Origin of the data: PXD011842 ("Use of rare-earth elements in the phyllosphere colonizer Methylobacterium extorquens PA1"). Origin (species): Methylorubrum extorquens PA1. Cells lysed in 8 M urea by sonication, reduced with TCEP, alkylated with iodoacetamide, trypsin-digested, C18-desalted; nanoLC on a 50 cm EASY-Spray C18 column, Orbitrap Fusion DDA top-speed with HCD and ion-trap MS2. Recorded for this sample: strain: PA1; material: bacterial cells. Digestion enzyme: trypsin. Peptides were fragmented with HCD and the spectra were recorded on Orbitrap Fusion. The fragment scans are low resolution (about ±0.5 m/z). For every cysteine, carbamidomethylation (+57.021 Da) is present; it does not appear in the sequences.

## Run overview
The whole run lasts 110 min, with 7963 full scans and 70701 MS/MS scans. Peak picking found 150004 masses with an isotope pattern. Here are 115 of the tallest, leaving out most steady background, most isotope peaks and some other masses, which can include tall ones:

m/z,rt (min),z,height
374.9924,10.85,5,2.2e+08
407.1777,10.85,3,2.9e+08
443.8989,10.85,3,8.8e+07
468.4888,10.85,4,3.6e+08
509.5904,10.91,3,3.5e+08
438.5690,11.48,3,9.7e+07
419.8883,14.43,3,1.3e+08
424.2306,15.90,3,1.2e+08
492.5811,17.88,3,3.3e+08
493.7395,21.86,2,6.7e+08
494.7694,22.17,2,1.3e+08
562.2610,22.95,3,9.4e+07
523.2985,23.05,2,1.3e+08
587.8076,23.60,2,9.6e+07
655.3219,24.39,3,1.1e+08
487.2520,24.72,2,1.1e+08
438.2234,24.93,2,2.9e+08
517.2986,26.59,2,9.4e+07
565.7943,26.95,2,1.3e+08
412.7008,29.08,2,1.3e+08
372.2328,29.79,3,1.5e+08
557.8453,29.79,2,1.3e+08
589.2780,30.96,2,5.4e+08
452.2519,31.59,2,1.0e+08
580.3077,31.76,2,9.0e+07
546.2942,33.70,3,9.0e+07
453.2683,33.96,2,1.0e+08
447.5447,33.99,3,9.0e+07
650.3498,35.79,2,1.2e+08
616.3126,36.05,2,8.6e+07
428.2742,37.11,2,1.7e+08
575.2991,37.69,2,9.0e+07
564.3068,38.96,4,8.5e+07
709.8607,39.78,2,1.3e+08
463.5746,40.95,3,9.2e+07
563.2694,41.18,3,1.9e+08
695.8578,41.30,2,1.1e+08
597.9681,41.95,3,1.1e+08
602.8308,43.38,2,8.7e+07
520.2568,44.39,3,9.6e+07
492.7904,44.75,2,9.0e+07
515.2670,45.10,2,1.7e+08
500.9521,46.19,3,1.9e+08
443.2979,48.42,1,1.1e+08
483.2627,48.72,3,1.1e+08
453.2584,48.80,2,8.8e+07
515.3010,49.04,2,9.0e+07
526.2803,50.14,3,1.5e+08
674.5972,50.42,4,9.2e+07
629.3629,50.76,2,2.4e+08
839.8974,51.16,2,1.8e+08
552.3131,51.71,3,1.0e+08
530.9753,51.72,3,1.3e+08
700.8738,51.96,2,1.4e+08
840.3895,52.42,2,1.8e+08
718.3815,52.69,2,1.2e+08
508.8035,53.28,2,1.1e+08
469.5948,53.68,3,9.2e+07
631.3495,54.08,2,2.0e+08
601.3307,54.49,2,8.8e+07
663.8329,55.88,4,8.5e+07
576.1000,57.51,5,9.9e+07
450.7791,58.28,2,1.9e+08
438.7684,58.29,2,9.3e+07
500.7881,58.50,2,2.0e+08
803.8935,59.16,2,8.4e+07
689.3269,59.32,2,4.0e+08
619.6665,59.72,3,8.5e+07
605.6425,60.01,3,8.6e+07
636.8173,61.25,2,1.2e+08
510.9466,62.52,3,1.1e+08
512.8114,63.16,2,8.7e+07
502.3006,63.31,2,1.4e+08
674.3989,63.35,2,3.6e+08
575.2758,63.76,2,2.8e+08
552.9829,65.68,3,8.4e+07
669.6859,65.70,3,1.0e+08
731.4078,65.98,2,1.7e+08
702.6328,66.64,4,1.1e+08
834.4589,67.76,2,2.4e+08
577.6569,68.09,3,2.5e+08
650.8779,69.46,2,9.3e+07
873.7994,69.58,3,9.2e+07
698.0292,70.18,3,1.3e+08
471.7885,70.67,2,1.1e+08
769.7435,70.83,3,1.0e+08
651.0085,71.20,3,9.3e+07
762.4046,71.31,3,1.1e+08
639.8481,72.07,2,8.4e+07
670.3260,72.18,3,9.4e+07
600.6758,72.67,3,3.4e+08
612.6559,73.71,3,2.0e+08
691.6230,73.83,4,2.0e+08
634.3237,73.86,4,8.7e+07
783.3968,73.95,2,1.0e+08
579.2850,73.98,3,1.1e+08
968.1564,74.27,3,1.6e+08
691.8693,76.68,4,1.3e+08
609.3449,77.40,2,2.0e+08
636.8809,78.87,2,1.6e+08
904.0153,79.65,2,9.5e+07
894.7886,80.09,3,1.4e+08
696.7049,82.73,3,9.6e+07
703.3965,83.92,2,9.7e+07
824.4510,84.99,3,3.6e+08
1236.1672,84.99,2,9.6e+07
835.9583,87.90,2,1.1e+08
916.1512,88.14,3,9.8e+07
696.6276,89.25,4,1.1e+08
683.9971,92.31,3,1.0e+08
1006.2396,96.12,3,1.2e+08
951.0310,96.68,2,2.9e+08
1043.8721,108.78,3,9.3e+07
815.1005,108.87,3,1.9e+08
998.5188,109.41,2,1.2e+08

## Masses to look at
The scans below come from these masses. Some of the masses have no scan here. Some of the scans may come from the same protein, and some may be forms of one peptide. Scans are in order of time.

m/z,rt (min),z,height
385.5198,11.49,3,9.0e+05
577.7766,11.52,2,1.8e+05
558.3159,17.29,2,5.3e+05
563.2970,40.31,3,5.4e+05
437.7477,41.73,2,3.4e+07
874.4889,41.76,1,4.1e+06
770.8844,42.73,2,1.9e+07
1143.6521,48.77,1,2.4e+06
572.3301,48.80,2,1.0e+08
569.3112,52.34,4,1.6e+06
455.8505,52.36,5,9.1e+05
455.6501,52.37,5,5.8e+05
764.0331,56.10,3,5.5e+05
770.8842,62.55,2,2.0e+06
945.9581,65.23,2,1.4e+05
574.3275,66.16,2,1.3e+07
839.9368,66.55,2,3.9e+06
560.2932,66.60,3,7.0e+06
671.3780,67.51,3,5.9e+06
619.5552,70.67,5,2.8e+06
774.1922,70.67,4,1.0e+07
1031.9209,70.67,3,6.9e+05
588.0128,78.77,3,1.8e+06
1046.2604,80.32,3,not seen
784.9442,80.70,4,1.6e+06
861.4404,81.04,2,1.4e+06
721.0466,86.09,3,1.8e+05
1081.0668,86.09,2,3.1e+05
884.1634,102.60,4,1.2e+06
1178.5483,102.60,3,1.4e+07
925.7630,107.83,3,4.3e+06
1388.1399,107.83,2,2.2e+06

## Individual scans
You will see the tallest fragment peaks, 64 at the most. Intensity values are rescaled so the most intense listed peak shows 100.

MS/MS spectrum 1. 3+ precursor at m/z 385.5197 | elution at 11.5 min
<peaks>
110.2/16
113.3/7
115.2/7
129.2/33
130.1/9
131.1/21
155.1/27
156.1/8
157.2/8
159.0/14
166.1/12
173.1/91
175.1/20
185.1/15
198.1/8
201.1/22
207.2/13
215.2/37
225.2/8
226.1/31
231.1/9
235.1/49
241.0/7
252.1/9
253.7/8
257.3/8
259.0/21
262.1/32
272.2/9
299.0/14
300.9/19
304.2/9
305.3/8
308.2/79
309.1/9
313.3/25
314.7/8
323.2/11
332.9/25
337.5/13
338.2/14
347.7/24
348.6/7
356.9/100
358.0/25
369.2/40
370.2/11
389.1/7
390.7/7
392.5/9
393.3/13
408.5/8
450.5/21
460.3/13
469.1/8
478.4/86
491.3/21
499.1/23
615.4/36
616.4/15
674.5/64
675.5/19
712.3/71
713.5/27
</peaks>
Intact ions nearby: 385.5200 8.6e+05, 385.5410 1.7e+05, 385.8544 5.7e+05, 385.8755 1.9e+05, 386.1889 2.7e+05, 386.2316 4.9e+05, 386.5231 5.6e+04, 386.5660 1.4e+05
Annotation: 110.2: Imm-H, 173.1: a2, 175.1: y1, 201.1: b2, 262.1: y2, 308.2: y5 2+, 356.9: y6 2+, 478.4: y4, 615.4: y5, 616.4: y5 isotope, 712.3: y6, 713.5: y6 isotope
Putative peptide: AEEIPHSESR (almost certain, 99%)
Source protein: Dolichol-phosphate mannosyltransferase (BK022_20650, A0A1S1P1W3, Methylorubrum extorquens)

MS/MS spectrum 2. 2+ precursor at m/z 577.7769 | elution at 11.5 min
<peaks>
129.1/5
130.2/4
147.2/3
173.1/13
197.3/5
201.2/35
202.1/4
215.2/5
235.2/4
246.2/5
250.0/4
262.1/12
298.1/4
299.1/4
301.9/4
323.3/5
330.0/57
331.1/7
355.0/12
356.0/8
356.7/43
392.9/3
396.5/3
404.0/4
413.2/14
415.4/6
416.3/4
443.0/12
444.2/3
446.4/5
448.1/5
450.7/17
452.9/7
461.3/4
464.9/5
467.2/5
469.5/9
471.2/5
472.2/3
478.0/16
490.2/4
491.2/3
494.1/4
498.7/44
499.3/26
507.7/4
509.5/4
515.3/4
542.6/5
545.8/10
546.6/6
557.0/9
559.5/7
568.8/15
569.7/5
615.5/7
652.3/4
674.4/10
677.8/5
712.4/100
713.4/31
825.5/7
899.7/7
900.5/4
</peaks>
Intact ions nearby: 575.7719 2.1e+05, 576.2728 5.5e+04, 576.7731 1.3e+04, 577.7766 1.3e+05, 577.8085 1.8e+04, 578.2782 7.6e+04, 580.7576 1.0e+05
Same neutral mass as scan 1, in a different charge state and at about the same time. Recurring here: that scan's b2, y2, y6 and y6 2+.
Annotation: 173.1: a2, 201.2: b2, 262.1: y2, 330.0: b3, 356.7: y6 2+, 413.2: y7 2+, 443.0: b4, 444.2: b4 isotope, 478.0: y4 or y8 2+, 568.8: p-H2O 2+, 712.4: y6, 713.4: y6 isotope
Putative peptide: AEEIPHSESR (almost certain, 99%)
Source protein: Dolichol-phosphate mannosyltransferase (BK022_20650, A0A1S1P1W3, Methylorubrum extorquens)

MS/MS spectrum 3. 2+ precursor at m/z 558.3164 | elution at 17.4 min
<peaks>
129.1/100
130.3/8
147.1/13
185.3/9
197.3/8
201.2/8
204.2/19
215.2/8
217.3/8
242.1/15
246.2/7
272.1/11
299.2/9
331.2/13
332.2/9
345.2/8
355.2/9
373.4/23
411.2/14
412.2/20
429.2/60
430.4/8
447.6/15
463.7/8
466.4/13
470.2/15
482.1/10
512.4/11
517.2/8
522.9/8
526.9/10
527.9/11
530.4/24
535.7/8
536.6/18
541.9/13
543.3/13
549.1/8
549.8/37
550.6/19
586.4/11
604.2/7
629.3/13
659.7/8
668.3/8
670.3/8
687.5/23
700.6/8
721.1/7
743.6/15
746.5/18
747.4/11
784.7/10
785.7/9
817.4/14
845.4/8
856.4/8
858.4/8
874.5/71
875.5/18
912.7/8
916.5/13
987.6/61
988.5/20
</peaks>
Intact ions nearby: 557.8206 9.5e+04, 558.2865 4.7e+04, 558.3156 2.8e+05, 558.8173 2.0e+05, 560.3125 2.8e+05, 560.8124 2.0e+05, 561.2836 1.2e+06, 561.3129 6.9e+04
Annotation: 129.1: y1-H2O, 147.1: y1, 204.2: y2, 242.1: b2, 345.2: a3, 355.2: b3-H2O, 373.4: b3, 411.2: y4-H2O, 412.2: y4-NH3, 429.2: y4, 430.4: y4 isotope, 470.2: b4-NH3, 512.4: y5-H2O, 530.4: y5, 549.8: p-H2O 2+, 586.4: b5, 629.3: y6, 687.5: b6, 743.6: y7, 784.7: b7, 856.4: y8-H2O, 874.5: y8, 875.5: y8 isotope, 912.7: b8, 987.6: y9, 988.5: y9 isotope
Putative peptide: KLMNVTPQGK (almost certain, 99%)
Source protein: PqqA peptide cyclase (pqqE, A9W3R0, Methylorubrum extorquens)

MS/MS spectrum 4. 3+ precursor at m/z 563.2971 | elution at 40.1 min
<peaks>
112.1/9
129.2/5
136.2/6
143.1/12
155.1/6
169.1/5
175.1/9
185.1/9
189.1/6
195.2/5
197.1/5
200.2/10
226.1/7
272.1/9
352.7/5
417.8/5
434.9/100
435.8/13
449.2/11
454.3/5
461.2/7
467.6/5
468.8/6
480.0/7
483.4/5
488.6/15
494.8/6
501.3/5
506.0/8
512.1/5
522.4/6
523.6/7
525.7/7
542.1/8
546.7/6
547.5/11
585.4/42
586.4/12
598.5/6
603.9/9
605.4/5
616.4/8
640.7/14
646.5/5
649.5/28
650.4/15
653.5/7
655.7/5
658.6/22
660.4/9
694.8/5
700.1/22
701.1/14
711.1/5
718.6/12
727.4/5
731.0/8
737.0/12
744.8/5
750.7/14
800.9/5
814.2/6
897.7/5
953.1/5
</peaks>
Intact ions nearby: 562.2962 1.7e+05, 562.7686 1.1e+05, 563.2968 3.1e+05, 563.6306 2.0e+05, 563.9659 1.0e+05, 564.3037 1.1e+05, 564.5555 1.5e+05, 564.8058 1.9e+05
Annotation: 175.1: y1, 185.1: y3 2+, 189.1: b2, 272.1: y2, 434.9: y7 2+, 501.3: b5-H2O, 585.4: y10 2+, 649.5: y11 2+, 660.4: b12 2+, 700.1: y12 2+ or b13-H2O 2+, 750.7: y13 2+, 800.9: y14 2+
Putative peptide: STTTQSVDPVFRPPR (almost certain, 99%)
Source protein: Dolichol-phosphate mannosyltransferase (BK022_20650, A0A1S1P1W3, Methylorubrum extorquens)

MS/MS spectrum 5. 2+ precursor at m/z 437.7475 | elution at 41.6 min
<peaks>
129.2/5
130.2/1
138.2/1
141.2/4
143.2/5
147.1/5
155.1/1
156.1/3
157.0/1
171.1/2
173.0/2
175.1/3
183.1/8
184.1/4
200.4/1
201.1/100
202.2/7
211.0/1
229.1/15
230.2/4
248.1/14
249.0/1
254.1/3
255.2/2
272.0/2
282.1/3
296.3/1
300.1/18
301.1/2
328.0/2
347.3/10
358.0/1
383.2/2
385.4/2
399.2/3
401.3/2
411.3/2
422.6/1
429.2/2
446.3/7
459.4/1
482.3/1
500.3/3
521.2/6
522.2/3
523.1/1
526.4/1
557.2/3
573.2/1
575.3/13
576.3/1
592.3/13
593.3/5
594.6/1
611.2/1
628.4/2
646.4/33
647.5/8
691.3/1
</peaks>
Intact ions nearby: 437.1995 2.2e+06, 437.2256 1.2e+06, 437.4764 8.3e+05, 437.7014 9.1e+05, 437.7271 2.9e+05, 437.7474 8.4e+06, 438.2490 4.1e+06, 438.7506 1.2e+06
Annotation: 147.1: y1, 201.1: a2, 229.1: b2, 248.1: y2, 282.1: b3-H2O, 300.1: b3, 347.3: y3, 446.3: y4, 557.2: y5-H2O, 575.3: y5, 576.3: y5 isotope, 646.4: y6, 647.5: y6 isotope
Putative peptide: DLAEVVTK (almost certain, 99%)
Source protein: Large ribosomal subunit protein bL9 (rplI, A9W8G1, Methylorubrum extorquens)

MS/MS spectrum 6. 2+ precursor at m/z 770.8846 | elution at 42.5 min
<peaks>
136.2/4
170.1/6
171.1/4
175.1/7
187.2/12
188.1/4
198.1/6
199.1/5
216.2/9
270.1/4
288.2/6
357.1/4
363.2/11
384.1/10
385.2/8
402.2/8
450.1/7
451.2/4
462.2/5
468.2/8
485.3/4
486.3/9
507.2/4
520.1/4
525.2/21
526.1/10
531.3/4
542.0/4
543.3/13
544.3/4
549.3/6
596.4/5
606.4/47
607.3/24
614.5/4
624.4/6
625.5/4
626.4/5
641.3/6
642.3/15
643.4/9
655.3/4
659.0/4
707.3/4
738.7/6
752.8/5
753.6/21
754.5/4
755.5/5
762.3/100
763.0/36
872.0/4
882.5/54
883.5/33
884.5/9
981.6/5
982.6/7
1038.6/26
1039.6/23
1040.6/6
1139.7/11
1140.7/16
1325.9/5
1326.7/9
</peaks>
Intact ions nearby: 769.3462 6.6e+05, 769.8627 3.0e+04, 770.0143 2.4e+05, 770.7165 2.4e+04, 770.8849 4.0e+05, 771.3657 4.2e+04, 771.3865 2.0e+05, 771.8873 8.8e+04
Annotation: 136.2: Imm-Y, 175.1: y1, 198.1: b2-H2O, 216.2: b2, 363.2: y3, 384.1: b4-H2O, 402.2: b4, 462.2: y4, 485.3: b5-H2O, 486.3: b5-NH3, 531.3: y5-H2O, 543.3: b6-NH3, 544.3: b6-NH3 isotope, 549.3: y5, 606.4: y6, 607.3: y6 isotope, 641.3: b7-H2O, 642.3: b7-NH3, 755.5: b8-NH3, 762.3: p-H2O 2+, 882.5: y8, 883.5: y8 isotope, 981.6: y9, 1038.6: y10, 1139.7: y11, 1325.9: y13
Putative peptide: QSGETGVLYGSVSTR (almost certain, 99%)
Source protein: Large ribosomal subunit protein bL9 (rplI, A9W8G1, Methylorubrum extorquens)

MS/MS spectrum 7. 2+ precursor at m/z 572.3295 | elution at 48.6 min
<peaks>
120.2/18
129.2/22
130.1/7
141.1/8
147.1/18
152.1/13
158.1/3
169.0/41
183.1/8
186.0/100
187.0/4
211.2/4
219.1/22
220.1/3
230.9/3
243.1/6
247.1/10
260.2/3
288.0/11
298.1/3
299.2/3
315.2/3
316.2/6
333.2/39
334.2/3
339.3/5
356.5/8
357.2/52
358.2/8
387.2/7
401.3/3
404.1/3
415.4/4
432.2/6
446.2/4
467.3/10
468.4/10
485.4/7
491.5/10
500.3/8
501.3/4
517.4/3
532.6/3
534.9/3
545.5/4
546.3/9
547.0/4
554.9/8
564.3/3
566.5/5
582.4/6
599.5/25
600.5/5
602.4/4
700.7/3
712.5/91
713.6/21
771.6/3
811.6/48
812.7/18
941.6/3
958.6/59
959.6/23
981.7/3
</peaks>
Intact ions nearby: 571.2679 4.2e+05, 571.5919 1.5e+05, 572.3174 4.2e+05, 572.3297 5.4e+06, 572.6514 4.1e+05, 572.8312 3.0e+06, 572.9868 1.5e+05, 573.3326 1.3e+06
Annotation: 120.2: Imm-F, 129.2: y1-H2O, 147.1: y1, 158.1: a2, 169.0: b2-NH3, 186.0: b2, 260.2: y2, 315.2: b3-H2O, 316.2: b3-NH3, 333.2: b3, 339.3: y3-H2O, 357.2: y3, 358.2: y3 isotope, 415.4: b4-NH3, 432.2: b4, 467.3: y4-H2O, 485.4: y4, 582.4: y5-NH3, 599.5: y5, 600.5: y5 isotope, 712.5: y6, 713.6: y6 isotope, 811.6: y7, 812.7: y7 isotope, 941.6: y8-NH3, 958.6: y8, 959.6: y8 isotope
Putative peptide: GQFVLNQPIK (almost certain, 99%)
Source protein: Large ribosomal subunit protein bL9 (rplI, A9W8G1, Methylorubrum extorquens)

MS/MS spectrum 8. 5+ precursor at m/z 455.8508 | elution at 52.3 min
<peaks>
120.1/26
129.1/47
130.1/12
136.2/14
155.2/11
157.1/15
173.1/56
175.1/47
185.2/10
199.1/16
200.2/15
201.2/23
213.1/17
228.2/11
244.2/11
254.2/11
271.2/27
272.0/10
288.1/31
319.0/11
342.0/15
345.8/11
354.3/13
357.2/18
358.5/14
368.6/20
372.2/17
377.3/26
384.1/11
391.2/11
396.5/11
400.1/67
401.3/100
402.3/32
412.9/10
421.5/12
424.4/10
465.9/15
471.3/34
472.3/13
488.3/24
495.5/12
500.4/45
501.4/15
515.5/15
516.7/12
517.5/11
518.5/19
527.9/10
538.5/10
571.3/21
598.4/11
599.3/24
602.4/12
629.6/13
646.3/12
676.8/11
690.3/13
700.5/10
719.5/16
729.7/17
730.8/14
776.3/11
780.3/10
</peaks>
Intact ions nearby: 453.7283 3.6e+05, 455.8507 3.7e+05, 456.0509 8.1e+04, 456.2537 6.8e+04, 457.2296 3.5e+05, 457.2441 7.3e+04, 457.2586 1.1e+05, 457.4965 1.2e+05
Annotation: 120.1: Imm-F, 129.1: a1, 136.2: b2 2+, 157.1: y1-H2O, 175.1: y1, 254.2: b2-NH3, 271.2: b2, 288.1: y2, 372.2: a3, 400.1: b3 or b7 2+, 401.3: y3, 402.3: y3 isotope, 471.3: b4, 472.3: b4 isotope, 500.4: y4, 501.4: y4 isotope, 571.3: a5, 599.3: b5
Putative peptide: RNEAQTVAEKLDGQSFVLIR as its M+1 isotope (almost certain, 99%)
Source protein: Large ribosomal subunit protein bL9 (rplI, A9W8G1, Methylorubrum extorquens)

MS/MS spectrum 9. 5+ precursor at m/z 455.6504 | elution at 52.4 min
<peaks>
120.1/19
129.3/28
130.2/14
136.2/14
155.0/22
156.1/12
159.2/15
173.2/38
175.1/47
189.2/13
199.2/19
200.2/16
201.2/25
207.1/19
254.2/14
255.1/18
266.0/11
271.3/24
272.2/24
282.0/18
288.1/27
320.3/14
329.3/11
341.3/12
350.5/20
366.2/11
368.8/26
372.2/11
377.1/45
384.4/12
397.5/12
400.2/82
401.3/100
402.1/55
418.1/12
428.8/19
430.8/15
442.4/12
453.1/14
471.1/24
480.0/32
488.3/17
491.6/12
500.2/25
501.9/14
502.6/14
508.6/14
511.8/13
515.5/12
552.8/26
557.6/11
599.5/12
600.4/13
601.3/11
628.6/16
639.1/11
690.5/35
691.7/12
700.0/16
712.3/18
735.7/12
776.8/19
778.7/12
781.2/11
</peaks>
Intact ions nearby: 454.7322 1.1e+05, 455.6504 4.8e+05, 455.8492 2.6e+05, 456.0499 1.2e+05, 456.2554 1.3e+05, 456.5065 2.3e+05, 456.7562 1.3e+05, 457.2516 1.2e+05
Annotation: 120.1: Imm-F, 136.2: b2 2+, 175.1: y1, 288.1: y2, 372.2: a3, 400.2: b3, 401.3: y3, 471.1: b4, 500.2: y4
Putative peptide: RNEAQTVAEKLDGQSFVLIR (highly likely, 90%)
Source protein: Large ribosomal subunit protein bL9 (rplI, A9W8G1, Methylorubrum extorquens)

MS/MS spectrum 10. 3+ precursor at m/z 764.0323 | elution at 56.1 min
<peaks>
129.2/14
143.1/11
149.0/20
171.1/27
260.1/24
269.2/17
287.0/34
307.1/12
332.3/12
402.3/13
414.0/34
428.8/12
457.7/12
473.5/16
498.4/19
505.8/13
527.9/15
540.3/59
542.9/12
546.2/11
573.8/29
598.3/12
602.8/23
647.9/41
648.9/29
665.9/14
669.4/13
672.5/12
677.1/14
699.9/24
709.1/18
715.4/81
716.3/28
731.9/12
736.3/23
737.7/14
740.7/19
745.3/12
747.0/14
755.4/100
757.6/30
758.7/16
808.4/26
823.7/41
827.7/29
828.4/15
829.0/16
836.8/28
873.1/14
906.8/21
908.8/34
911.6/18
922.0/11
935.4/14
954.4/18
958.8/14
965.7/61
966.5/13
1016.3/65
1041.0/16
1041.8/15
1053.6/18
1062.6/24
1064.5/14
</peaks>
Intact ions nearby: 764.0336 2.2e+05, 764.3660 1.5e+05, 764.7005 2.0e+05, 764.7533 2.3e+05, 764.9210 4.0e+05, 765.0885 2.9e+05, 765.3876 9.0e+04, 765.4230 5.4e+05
Annotation: 260.1: b2, 546.2: b5, 672.5: b13 2+, 715.4: y13 2+, 745.3: y6-H2O, 755.4: b15-H2O 2+, 823.7: y15 2+, 829.0: b16 2+, 873.1: y16 2+, 908.8: y17 2+, 965.7: y18 2+, 1016.3: y19 2+, 1062.6: y9
Putative peptide: MQTNAVTDPAAKDALEEMQAR (almost certain, 99%)
Source protein: histidine kinase (BK022_04155, A0A1S1P8N6, Methylorubrum extorquens)

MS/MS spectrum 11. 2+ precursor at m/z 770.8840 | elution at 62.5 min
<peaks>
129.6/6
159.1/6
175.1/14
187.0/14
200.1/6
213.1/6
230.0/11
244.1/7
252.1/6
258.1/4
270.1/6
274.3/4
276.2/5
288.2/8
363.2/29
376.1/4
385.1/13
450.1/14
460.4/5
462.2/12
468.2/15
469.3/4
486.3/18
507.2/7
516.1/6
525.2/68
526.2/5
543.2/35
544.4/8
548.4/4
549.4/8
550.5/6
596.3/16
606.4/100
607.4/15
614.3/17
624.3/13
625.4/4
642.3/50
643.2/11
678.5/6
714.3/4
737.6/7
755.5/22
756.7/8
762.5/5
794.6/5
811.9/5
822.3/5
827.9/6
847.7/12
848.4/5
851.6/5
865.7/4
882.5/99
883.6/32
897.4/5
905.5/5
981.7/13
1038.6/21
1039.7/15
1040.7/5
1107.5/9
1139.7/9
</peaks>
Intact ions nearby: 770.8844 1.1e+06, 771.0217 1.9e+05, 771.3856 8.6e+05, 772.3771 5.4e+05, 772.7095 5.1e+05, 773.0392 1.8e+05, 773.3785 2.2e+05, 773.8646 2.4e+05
Same precursor as scan 6, but 20 min later. The peaks in common include scan 6's y3, y4, y5, y6, y8, y9, y10 and y11.
Annotation: 175.1: y1, 276.2: y2, 363.2: y3, 385.1: b4-NH3 or y7 2+, 462.2: y4, 486.3: b5-NH3, 543.2: b6-NH3, 544.4: b6-NH3 isotope, 549.4: y5, 606.4: y6, 607.4: y6 isotope, 642.3: b7-NH3, 643.2: b7-NH3 isotope, 755.5: b8-NH3, 756.7: b8-NH3 isotope, 882.5: y8, 883.6: y8 isotope, 981.7: y9, 1038.6: y10, 1039.7: y10 isotope, 1139.7: y11
Putative peptide: QSGETGVLYGSVSTR (almost certain, 99%)
Source protein: Large ribosomal subunit protein bL9 (rplI, A9W8G1, Methylorubrum extorquens)

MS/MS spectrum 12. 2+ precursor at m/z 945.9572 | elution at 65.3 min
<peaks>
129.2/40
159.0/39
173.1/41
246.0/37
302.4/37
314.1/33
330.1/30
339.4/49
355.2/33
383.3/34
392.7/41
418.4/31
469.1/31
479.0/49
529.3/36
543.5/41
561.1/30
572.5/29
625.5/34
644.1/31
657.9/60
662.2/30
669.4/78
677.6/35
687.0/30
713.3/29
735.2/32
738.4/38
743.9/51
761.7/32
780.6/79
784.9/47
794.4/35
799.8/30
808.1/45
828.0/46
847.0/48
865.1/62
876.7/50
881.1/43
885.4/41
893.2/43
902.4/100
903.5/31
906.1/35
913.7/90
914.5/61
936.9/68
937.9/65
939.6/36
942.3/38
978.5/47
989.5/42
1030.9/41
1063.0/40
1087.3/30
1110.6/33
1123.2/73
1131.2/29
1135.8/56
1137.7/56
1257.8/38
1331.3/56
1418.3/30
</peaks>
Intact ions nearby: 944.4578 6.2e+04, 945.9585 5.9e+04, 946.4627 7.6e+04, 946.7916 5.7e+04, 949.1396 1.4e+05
Annotation: none made
Putative peptide: no peptide assigned

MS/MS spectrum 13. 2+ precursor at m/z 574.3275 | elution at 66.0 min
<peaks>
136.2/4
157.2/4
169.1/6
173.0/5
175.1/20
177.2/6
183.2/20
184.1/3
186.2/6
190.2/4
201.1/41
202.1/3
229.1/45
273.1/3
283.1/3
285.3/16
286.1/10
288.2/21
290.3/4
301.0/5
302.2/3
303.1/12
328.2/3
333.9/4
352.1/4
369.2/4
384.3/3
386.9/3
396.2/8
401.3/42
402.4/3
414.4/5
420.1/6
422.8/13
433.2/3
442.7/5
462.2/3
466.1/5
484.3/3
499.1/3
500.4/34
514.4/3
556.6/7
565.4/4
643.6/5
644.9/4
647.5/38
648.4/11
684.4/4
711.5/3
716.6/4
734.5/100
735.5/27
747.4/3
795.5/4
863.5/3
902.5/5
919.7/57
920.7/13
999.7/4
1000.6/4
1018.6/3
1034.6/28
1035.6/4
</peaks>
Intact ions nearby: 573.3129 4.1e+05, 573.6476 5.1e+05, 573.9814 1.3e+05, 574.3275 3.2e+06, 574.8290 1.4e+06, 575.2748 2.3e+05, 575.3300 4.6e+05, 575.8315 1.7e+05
Relative to scan 9, this peptide measures about 1126.58 Da lighter. Shared peaks include scan 9's y1, y2, y3 and y4.
Annotation: 157.2: y1-H2O, 175.1: y1, 201.1: a2, 229.1: b2, 286.1: b3, 288.2: y2, 384.3: y3-NH3, 396.2: b4-H2O, 401.3: y3, 402.4: y3 isotope, 422.8: y7-H2O 2+, 484.3: b5-NH3, 500.4: y4, 565.4: p-H2O 2+, 647.5: y5, 648.4: y5 isotope, 734.5: y6, 735.5: y6 isotope, 747.4: b7, 902.5: y8-NH3, 919.7: y8, 920.7: y8 isotope, 1034.6: y9, 1035.6: y9 isotope
Putative peptide: LDGQSFVLIR (almost certain, 99%)
Source protein: Large ribosomal subunit protein bL9 (rplI, A9W8G1, Methylorubrum extorquens)

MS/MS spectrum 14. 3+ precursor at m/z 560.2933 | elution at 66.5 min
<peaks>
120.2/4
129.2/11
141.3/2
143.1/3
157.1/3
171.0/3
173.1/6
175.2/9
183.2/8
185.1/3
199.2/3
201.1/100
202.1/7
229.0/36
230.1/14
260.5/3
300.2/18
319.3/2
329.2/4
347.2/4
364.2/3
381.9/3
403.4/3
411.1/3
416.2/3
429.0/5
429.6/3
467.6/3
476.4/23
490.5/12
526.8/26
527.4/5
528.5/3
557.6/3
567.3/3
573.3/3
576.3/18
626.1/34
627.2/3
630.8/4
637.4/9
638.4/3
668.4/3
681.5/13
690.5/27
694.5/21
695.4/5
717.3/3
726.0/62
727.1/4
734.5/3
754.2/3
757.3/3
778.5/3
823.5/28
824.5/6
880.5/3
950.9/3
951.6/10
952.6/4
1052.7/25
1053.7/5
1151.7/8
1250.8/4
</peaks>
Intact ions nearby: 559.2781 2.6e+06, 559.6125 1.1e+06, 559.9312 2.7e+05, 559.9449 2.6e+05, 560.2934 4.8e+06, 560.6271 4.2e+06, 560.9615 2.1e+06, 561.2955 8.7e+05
Against scan 5, the neutral mass is about 804.38 Da heavier. The peaks in common include that scan's b3. Shifted by that mass: scan 5's y1 to 951.6 (y8 here), y2 to 1052.7 (y9 here), y3 to 1151.7 (y10 here), y4 to 1250.8 (y11 here).
Annotation: 120.2: Imm-F, 175.2: y1, 201.1: a2, 300.2: b3, 319.3: y5 2+, 429.0: b8 2+, 476.4: y8 2+, 490.5: y4, 526.8: y9 2+, 576.3: y10 2+, 626.1: y11 2+, 637.4: y5, 638.4: y5 isotope, 681.5: y12-H2O 2+, 690.5: y12 2+, 694.5: y6, 695.4: y6 isotope, 726.0: y13 2+, 823.5: y7, 824.5: y7 isotope, 951.6: y8, 952.6: y8 isotope, 1052.7: y9, 1053.7: y9 isotope, 1151.7: y10, 1250.8: y11
Putative peptide: DLAEVVTKEGFSVER (almost certain, 99%)
Source protein: Large ribosomal subunit protein bL9 (rplI, A9W8G1, Methylorubrum extorquens)

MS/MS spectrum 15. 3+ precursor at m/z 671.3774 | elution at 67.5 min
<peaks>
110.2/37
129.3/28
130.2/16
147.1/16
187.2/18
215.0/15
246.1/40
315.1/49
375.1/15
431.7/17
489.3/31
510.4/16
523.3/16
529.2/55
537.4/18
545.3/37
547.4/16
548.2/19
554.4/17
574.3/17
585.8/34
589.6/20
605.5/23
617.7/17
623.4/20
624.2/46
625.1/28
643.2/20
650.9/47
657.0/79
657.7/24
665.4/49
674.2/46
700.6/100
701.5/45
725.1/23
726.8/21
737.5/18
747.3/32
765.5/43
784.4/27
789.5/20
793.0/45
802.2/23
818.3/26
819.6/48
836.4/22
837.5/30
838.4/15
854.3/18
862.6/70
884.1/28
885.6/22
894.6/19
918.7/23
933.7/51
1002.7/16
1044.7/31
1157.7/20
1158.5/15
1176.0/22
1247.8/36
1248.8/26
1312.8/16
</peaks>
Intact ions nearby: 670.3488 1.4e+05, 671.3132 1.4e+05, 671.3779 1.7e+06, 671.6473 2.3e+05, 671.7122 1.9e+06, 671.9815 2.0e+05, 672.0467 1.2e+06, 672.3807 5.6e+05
Annotation: 110.2: Imm-H, 129.3: y1-H2O, 147.1: y1, 246.1: y2, 315.1: b3, 375.1: y3, 431.7: b8 2+, 529.2: y14 3+, 537.4: a5, 547.4: b5-H2O, 585.8: y16 3+, 657.0: b12 2+, 674.2: y12 2+, 700.6: y6, 701.5: y6 isotope, 737.5: a7, 765.5: b7, 793.0: y14 2+, 819.6: b15 2+, 837.5: y7, 838.4: y7 isotope, 862.6: b8, 884.1: b16 2+, 933.7: b17 2+, 1157.7: b11-H2O, 1158.5: b11-H2O isotope, 1247.8: y11, 1248.8: y11 isotope, 1312.8: b12
Putative peptide: (+43.01)-TLGLHTVPVTLHPEVEVK (about even, 50%); else none of these (about even, 50%)
Source protein: Large ribosomal subunit protein bL9 (rplI, A9W8G1, Methylorubrum extorquens), if the peptide is right

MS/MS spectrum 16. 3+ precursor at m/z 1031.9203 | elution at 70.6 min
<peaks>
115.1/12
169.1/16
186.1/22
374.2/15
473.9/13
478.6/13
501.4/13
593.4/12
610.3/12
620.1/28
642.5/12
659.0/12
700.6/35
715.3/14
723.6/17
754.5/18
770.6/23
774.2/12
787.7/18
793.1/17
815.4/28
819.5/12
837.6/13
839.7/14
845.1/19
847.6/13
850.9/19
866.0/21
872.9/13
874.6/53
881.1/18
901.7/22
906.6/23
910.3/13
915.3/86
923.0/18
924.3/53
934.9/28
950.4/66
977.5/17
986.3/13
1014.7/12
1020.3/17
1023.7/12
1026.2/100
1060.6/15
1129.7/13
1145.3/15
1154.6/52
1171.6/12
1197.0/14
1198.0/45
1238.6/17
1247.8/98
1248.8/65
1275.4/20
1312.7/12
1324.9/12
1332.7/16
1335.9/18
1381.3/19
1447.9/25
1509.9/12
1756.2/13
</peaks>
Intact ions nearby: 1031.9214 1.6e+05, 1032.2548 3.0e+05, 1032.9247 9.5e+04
Annotation: 169.1: b2-NH3, 186.1: b2, 700.6: y6, 787.7: b7, 793.1: y14 2+, 819.5: y7-H2O, 837.6: y7, 850.9: y23 3+, 874.6: b16 2+, 924.3: b17 2+, 934.9: y17 2+, 950.4: b26 3+ or y8, 1026.2: p-H2O 3+, 1145.3: y21-H2O 2+, 1154.6: y21 2+, 1198.0: b22 2+, 1247.8: y11, 1248.8: y11 isotope, 1275.4: y23 2+, 1381.3: y25 2+, 1447.9: y13, 1509.9: b14
Putative peptide: GQFVLNQPIKTLGLHTVPVTLHPEVEVK (almost certain, 99%)
Source protein: Large ribosomal subunit protein bL9 (rplI, A9W8G1, Methylorubrum extorquens)

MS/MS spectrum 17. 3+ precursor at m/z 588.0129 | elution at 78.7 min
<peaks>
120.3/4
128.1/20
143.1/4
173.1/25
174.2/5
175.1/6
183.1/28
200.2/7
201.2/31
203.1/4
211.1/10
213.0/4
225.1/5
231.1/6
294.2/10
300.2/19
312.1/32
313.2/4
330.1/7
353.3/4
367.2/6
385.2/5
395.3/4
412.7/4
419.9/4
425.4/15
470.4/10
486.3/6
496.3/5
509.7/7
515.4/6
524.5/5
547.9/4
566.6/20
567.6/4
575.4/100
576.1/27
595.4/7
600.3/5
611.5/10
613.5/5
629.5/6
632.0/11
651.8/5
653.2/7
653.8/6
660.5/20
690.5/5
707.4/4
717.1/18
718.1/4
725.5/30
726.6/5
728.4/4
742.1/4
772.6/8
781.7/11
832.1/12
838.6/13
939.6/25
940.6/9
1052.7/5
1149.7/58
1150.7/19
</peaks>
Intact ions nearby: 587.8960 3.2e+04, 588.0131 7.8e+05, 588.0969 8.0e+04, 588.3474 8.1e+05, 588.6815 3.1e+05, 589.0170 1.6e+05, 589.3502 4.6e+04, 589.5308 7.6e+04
Annotation: 175.1: y1, 183.1: b2-H2O, 201.2: b2, 294.2: y2-H2O, 312.1: y2, 419.9: y7 2+, 425.4: y3, 470.4: y8 2+, 524.5: y4, 566.6: y10-H2O 2+, 575.4: y10 2+, 595.4: b6-H2O, 611.5: y5, 613.5: b6, 632.0: y11 2+, 660.5: y12 2+ or b13-H2O 2+, 707.4: y6-H2O, 717.1: y13 2+ or b14-H2O 2+, 725.5: y6, 726.6: y6 isotope, 781.7: y14 2+, 832.1: y15 2+, 838.6: y7, 939.6: y8, 940.6: y8 isotope, 1052.7: y9, 1149.7: y10, 1150.7: y10 isotope
Putative peptide: VTELGLPLTLNSVIHR (almost certain, 99%)
Source protein: PqqA peptide cyclase (pqqE, A9W3R0, Methylorubrum extorquens)

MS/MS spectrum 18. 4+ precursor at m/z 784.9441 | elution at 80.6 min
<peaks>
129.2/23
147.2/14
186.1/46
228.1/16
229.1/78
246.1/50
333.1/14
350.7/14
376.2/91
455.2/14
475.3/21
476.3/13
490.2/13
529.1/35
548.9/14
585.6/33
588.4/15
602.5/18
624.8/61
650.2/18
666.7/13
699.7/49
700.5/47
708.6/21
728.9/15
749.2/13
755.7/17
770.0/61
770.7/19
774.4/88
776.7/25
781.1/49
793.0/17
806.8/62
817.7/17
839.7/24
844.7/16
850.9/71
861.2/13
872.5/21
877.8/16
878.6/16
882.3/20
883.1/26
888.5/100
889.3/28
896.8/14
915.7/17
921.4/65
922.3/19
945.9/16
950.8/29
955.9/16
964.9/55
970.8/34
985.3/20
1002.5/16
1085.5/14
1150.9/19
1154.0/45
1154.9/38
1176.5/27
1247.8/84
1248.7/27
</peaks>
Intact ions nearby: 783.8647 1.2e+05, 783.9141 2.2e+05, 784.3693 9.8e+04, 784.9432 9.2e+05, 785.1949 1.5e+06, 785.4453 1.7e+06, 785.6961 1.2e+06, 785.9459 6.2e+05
Compared with scan 16, the neutral mass is about 43.01 Da heavier. Recurring here: scan 16's y11, y14 2+ and y23 3+. Shifted by that mass, divided by the ion's charge: scan 16's b2 to 229.1, b17 2+ to 945.9.
Annotation: 129.2: y1-H2O, 147.2: y1, 229.1: b2, 246.1: y2, 376.2: b3, 475.3: b4, 529.1: y14 3+, 588.4: b5, 770.0: y21 3+, 793.0: y14 2+, 850.9: y23 3+, 888.5: y24 3+ or b24 3+, 921.4: y25 3+, 945.9: b17 2+, 950.8: y8, 964.9: b26 3+, 985.3: y18 2+ or b18-H2O 2+, 1150.9: b21 2+ or y10, 1154.0: y21 2+, 1247.8: y11, 1248.7: y11 isotope
Putative peptide: (+43.01)-GQFVLNQPIKTLGLHTVPVTLHPEVEVK (more likely than not, 80%); else none of these (less likely, 20%)
Source protein: Large ribosomal subunit protein bL9 (rplI, A9W8G1, Methylorubrum extorquens), if the peptide is right

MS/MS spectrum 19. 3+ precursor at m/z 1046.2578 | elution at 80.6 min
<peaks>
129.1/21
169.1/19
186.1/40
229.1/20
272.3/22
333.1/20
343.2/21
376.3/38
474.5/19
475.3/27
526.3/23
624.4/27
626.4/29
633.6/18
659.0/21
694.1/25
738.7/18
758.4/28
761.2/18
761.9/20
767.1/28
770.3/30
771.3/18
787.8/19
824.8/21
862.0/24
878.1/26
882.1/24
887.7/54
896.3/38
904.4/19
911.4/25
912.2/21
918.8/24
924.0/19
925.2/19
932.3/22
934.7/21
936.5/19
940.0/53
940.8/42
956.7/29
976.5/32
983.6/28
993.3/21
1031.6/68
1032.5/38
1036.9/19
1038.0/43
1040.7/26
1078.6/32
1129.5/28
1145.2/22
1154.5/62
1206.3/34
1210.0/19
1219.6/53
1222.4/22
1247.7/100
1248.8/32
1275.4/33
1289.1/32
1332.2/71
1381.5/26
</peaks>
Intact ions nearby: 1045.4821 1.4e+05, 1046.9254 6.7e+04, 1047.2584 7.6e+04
Annotation: 129.1: y1-H2O, 229.1: b2, 376.3: b3, 474.5: y4, 475.3: b4, 526.3: y9 2+, 624.4: y11 2+, 878.1: y16 2+, 896.3: b16 2+, 934.7: y17 2+, 936.5: b17-H2O 2+, 1145.2: y21-H2O 2+, 1154.5: y21 2+, 1219.6: b22 2+, 1247.7: y11, 1248.8: y11 isotope, 1275.4: y23 2+, 1332.2: b24 2+ or y24 2+, 1381.5: y25 2+
Putative peptide: (+43.01)-GQFVLNQPIKTLGLHTVPVTLHPEVEVK (about even, 40%); else none of these (about even, 60%)
Source protein: Large ribosomal subunit protein bL9 (rplI, A9W8G1, Methylorubrum extorquens), if the peptide is right

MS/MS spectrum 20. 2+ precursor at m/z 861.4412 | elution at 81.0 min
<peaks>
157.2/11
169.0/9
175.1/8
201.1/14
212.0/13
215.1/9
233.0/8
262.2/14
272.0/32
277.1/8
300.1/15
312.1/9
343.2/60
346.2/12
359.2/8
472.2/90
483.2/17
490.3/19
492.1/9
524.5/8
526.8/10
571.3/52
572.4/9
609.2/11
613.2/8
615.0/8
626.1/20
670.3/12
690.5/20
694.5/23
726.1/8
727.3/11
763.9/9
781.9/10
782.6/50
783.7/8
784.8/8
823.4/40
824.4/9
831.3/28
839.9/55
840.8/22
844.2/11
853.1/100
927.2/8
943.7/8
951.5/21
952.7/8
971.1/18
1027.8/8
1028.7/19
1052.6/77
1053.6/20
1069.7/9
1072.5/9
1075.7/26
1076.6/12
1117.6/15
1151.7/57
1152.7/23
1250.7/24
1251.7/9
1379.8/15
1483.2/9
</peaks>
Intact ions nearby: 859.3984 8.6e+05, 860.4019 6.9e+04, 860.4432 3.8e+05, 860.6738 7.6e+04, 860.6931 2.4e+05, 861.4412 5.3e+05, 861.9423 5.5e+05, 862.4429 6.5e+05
Compared with scan 14, this peptide measures about 43.01 Da heavier. Recurring here: that scan's y8, y9, y9 2+, y10, y11, y11 2+, y12 2+ and y13 2+. Moved by the same mass: scan 14's b3 to 343.2.
Annotation: 157.2: y1-H2O, 175.1: y1, 272.0: b2, 343.2: b3, 472.2: b4, 490.3: y4, 526.8: y9 2+, 571.3: b5, 572.4: b5 isotope, 626.1: y11 2+, 670.3: b6, 690.5: y12 2+, 694.5: y6, 726.1: y13 2+, 782.6: y14 2+, 823.4: y7, 824.4: y7 isotope, 951.5: y8, 1028.7: b9, 1052.6: y9, 1053.6: y9 isotope, 1151.7: y10, 1152.7: y10 isotope, 1250.7: y11, 1251.7: y11 isotope, 1379.8: y12
Putative peptide: (+43.01)-DLAEVVTKEGFSVER (highly likely, 85%); else none of these (less likely, 15%)
Source protein: Large ribosomal subunit protein bL9 (rplI, A9W8G1, Methylorubrum extorquens)

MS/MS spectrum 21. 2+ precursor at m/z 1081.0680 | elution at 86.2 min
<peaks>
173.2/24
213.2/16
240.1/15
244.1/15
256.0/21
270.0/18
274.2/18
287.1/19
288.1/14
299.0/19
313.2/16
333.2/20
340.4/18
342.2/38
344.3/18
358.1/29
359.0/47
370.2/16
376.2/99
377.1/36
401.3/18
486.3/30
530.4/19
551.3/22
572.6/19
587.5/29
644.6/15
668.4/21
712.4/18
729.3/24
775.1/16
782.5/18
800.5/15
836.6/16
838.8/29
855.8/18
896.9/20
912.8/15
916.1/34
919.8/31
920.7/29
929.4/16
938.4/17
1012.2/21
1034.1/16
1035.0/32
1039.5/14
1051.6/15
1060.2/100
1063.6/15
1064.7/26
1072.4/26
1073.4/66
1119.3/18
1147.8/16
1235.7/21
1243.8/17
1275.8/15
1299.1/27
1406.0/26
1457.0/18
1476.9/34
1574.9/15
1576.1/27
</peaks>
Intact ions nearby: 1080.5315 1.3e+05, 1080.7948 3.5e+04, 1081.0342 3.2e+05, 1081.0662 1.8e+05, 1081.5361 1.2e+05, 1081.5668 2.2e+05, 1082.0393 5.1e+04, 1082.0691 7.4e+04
Compared with scan 9, the neutral mass is about 113.09 Da lighter. Recurring here: scan 9's y3. Moved by the same mass: that scan's b3 to 287.1 (b2 here), b4 to 358.1 (b3 here).
Annotation: 287.1: b2, 340.4: b3-H2O, 358.1: b3, 401.3: y3, 486.3: b4, 587.5: b5, 668.4: b6-H2O, 838.8: y15 2+, 919.8: y8, 938.4: y17 2+, 1035.0: y9, 1072.4: p-H2O 2+, 1147.8: y10, 1275.8: y11, 1574.9: y14
Putative peptide: (+43.01)-NEAQTVAEKLDGQSFVLIR (highly likely, 85%); else none of these (less likely, 15%)
Source protein: Large ribosomal subunit protein bL9 (rplI, A9W8G1, Methylorubrum extorquens)

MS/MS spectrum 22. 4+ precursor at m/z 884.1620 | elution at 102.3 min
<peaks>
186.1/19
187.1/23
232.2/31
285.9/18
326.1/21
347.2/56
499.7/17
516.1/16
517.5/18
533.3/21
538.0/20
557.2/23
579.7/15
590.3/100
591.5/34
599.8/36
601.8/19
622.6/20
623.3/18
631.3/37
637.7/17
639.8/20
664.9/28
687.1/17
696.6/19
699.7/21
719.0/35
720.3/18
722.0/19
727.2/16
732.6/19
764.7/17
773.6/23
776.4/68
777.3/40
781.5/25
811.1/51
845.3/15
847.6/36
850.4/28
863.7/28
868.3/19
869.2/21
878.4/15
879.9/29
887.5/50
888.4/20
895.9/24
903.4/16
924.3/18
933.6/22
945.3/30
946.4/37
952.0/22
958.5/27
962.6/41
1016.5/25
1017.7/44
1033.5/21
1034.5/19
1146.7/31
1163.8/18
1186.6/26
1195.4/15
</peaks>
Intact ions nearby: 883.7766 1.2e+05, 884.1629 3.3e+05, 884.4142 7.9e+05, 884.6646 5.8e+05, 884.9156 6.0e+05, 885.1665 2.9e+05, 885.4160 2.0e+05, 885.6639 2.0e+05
Annotation: 187.1: b2, 232.2: y2, 347.2: y3, 517.5: y11 2+, 533.3: y5, 590.3: y6, 776.4: y8, 777.3: y8 isotope, 811.1: b14 2+, 847.6: y9, 879.9: p-H2O 4+, 895.9: b16 2+, 945.3: y10-NH3, 962.6: y10, 1016.5: b9, 1033.5: y11, 1146.7: y12
Putative peptide: GESVTEREQFNLDDLGLEVGQALADAGEGADDRG (almost certain, 99%)
Source protein: Large ribosomal subunit protein bL9 (rplI, A9W8G1, Methylorubrum extorquens)

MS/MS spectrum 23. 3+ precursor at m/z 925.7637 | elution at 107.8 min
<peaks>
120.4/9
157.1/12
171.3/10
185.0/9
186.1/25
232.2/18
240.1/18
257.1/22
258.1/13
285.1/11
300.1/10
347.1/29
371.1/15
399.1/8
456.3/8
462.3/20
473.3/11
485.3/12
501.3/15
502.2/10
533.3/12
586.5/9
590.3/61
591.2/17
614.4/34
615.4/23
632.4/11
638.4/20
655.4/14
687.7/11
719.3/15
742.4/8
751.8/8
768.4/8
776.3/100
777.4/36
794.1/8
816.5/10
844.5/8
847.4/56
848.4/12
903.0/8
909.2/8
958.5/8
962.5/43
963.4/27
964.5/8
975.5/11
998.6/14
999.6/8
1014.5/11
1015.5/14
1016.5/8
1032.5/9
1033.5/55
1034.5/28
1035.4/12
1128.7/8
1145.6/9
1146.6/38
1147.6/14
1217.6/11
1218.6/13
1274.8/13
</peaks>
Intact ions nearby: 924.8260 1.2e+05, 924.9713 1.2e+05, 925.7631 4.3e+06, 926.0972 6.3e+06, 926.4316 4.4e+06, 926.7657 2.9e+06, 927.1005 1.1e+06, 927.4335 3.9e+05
Against scan 22, this peptide measures about 758.35 Da lighter. The peaks in common include that scan's y3, y5, y6, y8, y9, y10, y11 and y12.
Annotation: 232.2: y2, 240.1: b2-H2O, 347.1: y3, 462.3: y4, 501.3: b4-H2O, 533.3: y5, 590.3: y6, 591.2: y6 isotope, 614.4: b5-H2O, 632.4: b5, 719.3: y7, 742.4: y16-H2O 2+, 751.8: y16 2+, 776.3: y8, 777.4: y8 isotope, 844.5: b7-H2O, 847.4: y9, 848.4: y9 isotope, 958.5: b8-NH3, 962.5: y10, 963.4: y10 isotope, 975.5: b8, 1014.5: b9-H2O, 1032.5: b9, 1033.5: y11, 1034.5: y11 isotope, 1145.6: b10, 1146.6: y12, 1147.6: y12 isotope, 1217.6: y13, 1274.8: b11
Putative peptide: EQFNLDDLGLEVGQALADAGEGADDRG (almost certain, 99%)
Source protein: Large ribosomal subunit protein bL9 (rplI, A9W8G1, Methylorubrum extorquens)

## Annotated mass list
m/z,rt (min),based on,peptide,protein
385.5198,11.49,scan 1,AEEIPHSESR,Dolichol-phosphate mannosyltransferase (A0A1S1P1W3)
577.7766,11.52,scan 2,AEEIPHSESR,Dolichol-phosphate mannosyltransferase (A0A1S1P1W3)
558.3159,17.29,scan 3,KLMNVTPQGK,pqqE
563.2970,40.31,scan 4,STTTQSVDPVFRPPR,Dolichol-phosphate mannosyltransferase (A0A1S1P1W3)
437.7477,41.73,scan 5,DLAEVVTK,rplI
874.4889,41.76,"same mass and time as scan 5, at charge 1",DLAEVVTK,rplI
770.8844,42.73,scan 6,QSGETGVLYGSVSTR,rplI
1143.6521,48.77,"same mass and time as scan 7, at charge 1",GQFVLNQPIK,rplI
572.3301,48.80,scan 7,GQFVLNQPIK,rplI
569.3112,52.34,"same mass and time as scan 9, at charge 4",RNEAQTVAEKLDGQSFVLIR,rplI
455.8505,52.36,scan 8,RNEAQTVAEKLDGQSFVLIR as its M+1 isotope,rplI
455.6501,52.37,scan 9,RNEAQTVAEKLDGQSFVLIR,rplI
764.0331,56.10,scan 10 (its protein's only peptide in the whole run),MQTNAVTDPAAKDALEEMQAR,histidine kinase (A0A1S1P8N6) (rests on one peptide)
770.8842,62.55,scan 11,QSGETGVLYGSVSTR,rplI
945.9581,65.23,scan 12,unknown,-
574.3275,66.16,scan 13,LDGQSFVLIR,rplI
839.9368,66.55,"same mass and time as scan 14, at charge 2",DLAEVVTKEGFSVER,rplI
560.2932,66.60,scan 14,DLAEVVTKEGFSVER,rplI
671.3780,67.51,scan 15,(+43.01)-TLGLHTVPVTLHPEVEVK (only a guess),"rplI, if the peptide is right"
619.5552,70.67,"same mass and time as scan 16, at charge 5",GQFVLNQPIKTLGLHTVPVTLHPEVEVK,rplI
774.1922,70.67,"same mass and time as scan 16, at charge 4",GQFVLNQPIKTLGLHTVPVTLHPEVEVK,rplI
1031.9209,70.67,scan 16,GQFVLNQPIKTLGLHTVPVTLHPEVEVK,rplI
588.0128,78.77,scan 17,VTELGLPLTLNSVIHR,pqqE
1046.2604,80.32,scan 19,(+43.01)-GQFVLNQPIKTLGLHTVPVTLHPEVEVK (only a guess),"rplI, if the peptide is right"
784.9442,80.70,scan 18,(+43.01)-GQFVLNQPIKTLGLHTVPVTLHPEVEVK (uncertain),"rplI, if the peptide is right"
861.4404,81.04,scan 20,(+43.01)-DLAEVVTKEGFSVER,rplI
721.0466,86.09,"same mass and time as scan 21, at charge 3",(+43.01)-NEAQTVAEKLDGQSFVLIR,rplI
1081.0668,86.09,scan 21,(+43.01)-NEAQTVAEKLDGQSFVLIR,rplI
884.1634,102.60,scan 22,GESVTEREQFNLDDLGLEVGQALADAGEGADDRG,rplI
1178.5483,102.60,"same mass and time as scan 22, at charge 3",GESVTEREQFNLDDLGLEVGQALADAGEGADDRG,rplI
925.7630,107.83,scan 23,EQFNLDDLGLEVGQALADAGEGADDRG,rplI
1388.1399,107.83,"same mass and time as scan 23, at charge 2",EQFNLDDLGLEVGQALADAGEGADDRG,rplI

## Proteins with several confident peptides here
- Scans 1, 2 and 4: 2 peptides of Dolichol-phosphate mannosyltransferase (BK022_20650, A0A1S1P1W3, Methylorubrum extorquens). These scans cover residues 2-16 and 248-257 of its 257 residues.
- Scans 3 and 17: 2 peptides of PqqA peptide cyclase (pqqE, A9W3R0, Methylorubrum extorquens). These scans cover residues 152-167 and 255-264 of its 384 residues.
- Scans 5, 6, 7, 8, 9, 11, 13, 14, 16, 20, 21, 22 and 23: 10 peptides of Large ribosomal subunit protein bL9 (rplI, A9W8G1, Methylorubrum extorquens). These scans cover residues 62-139 and 157-190 of its 190 residues. Scans 15, 18 and 19 may belong here too.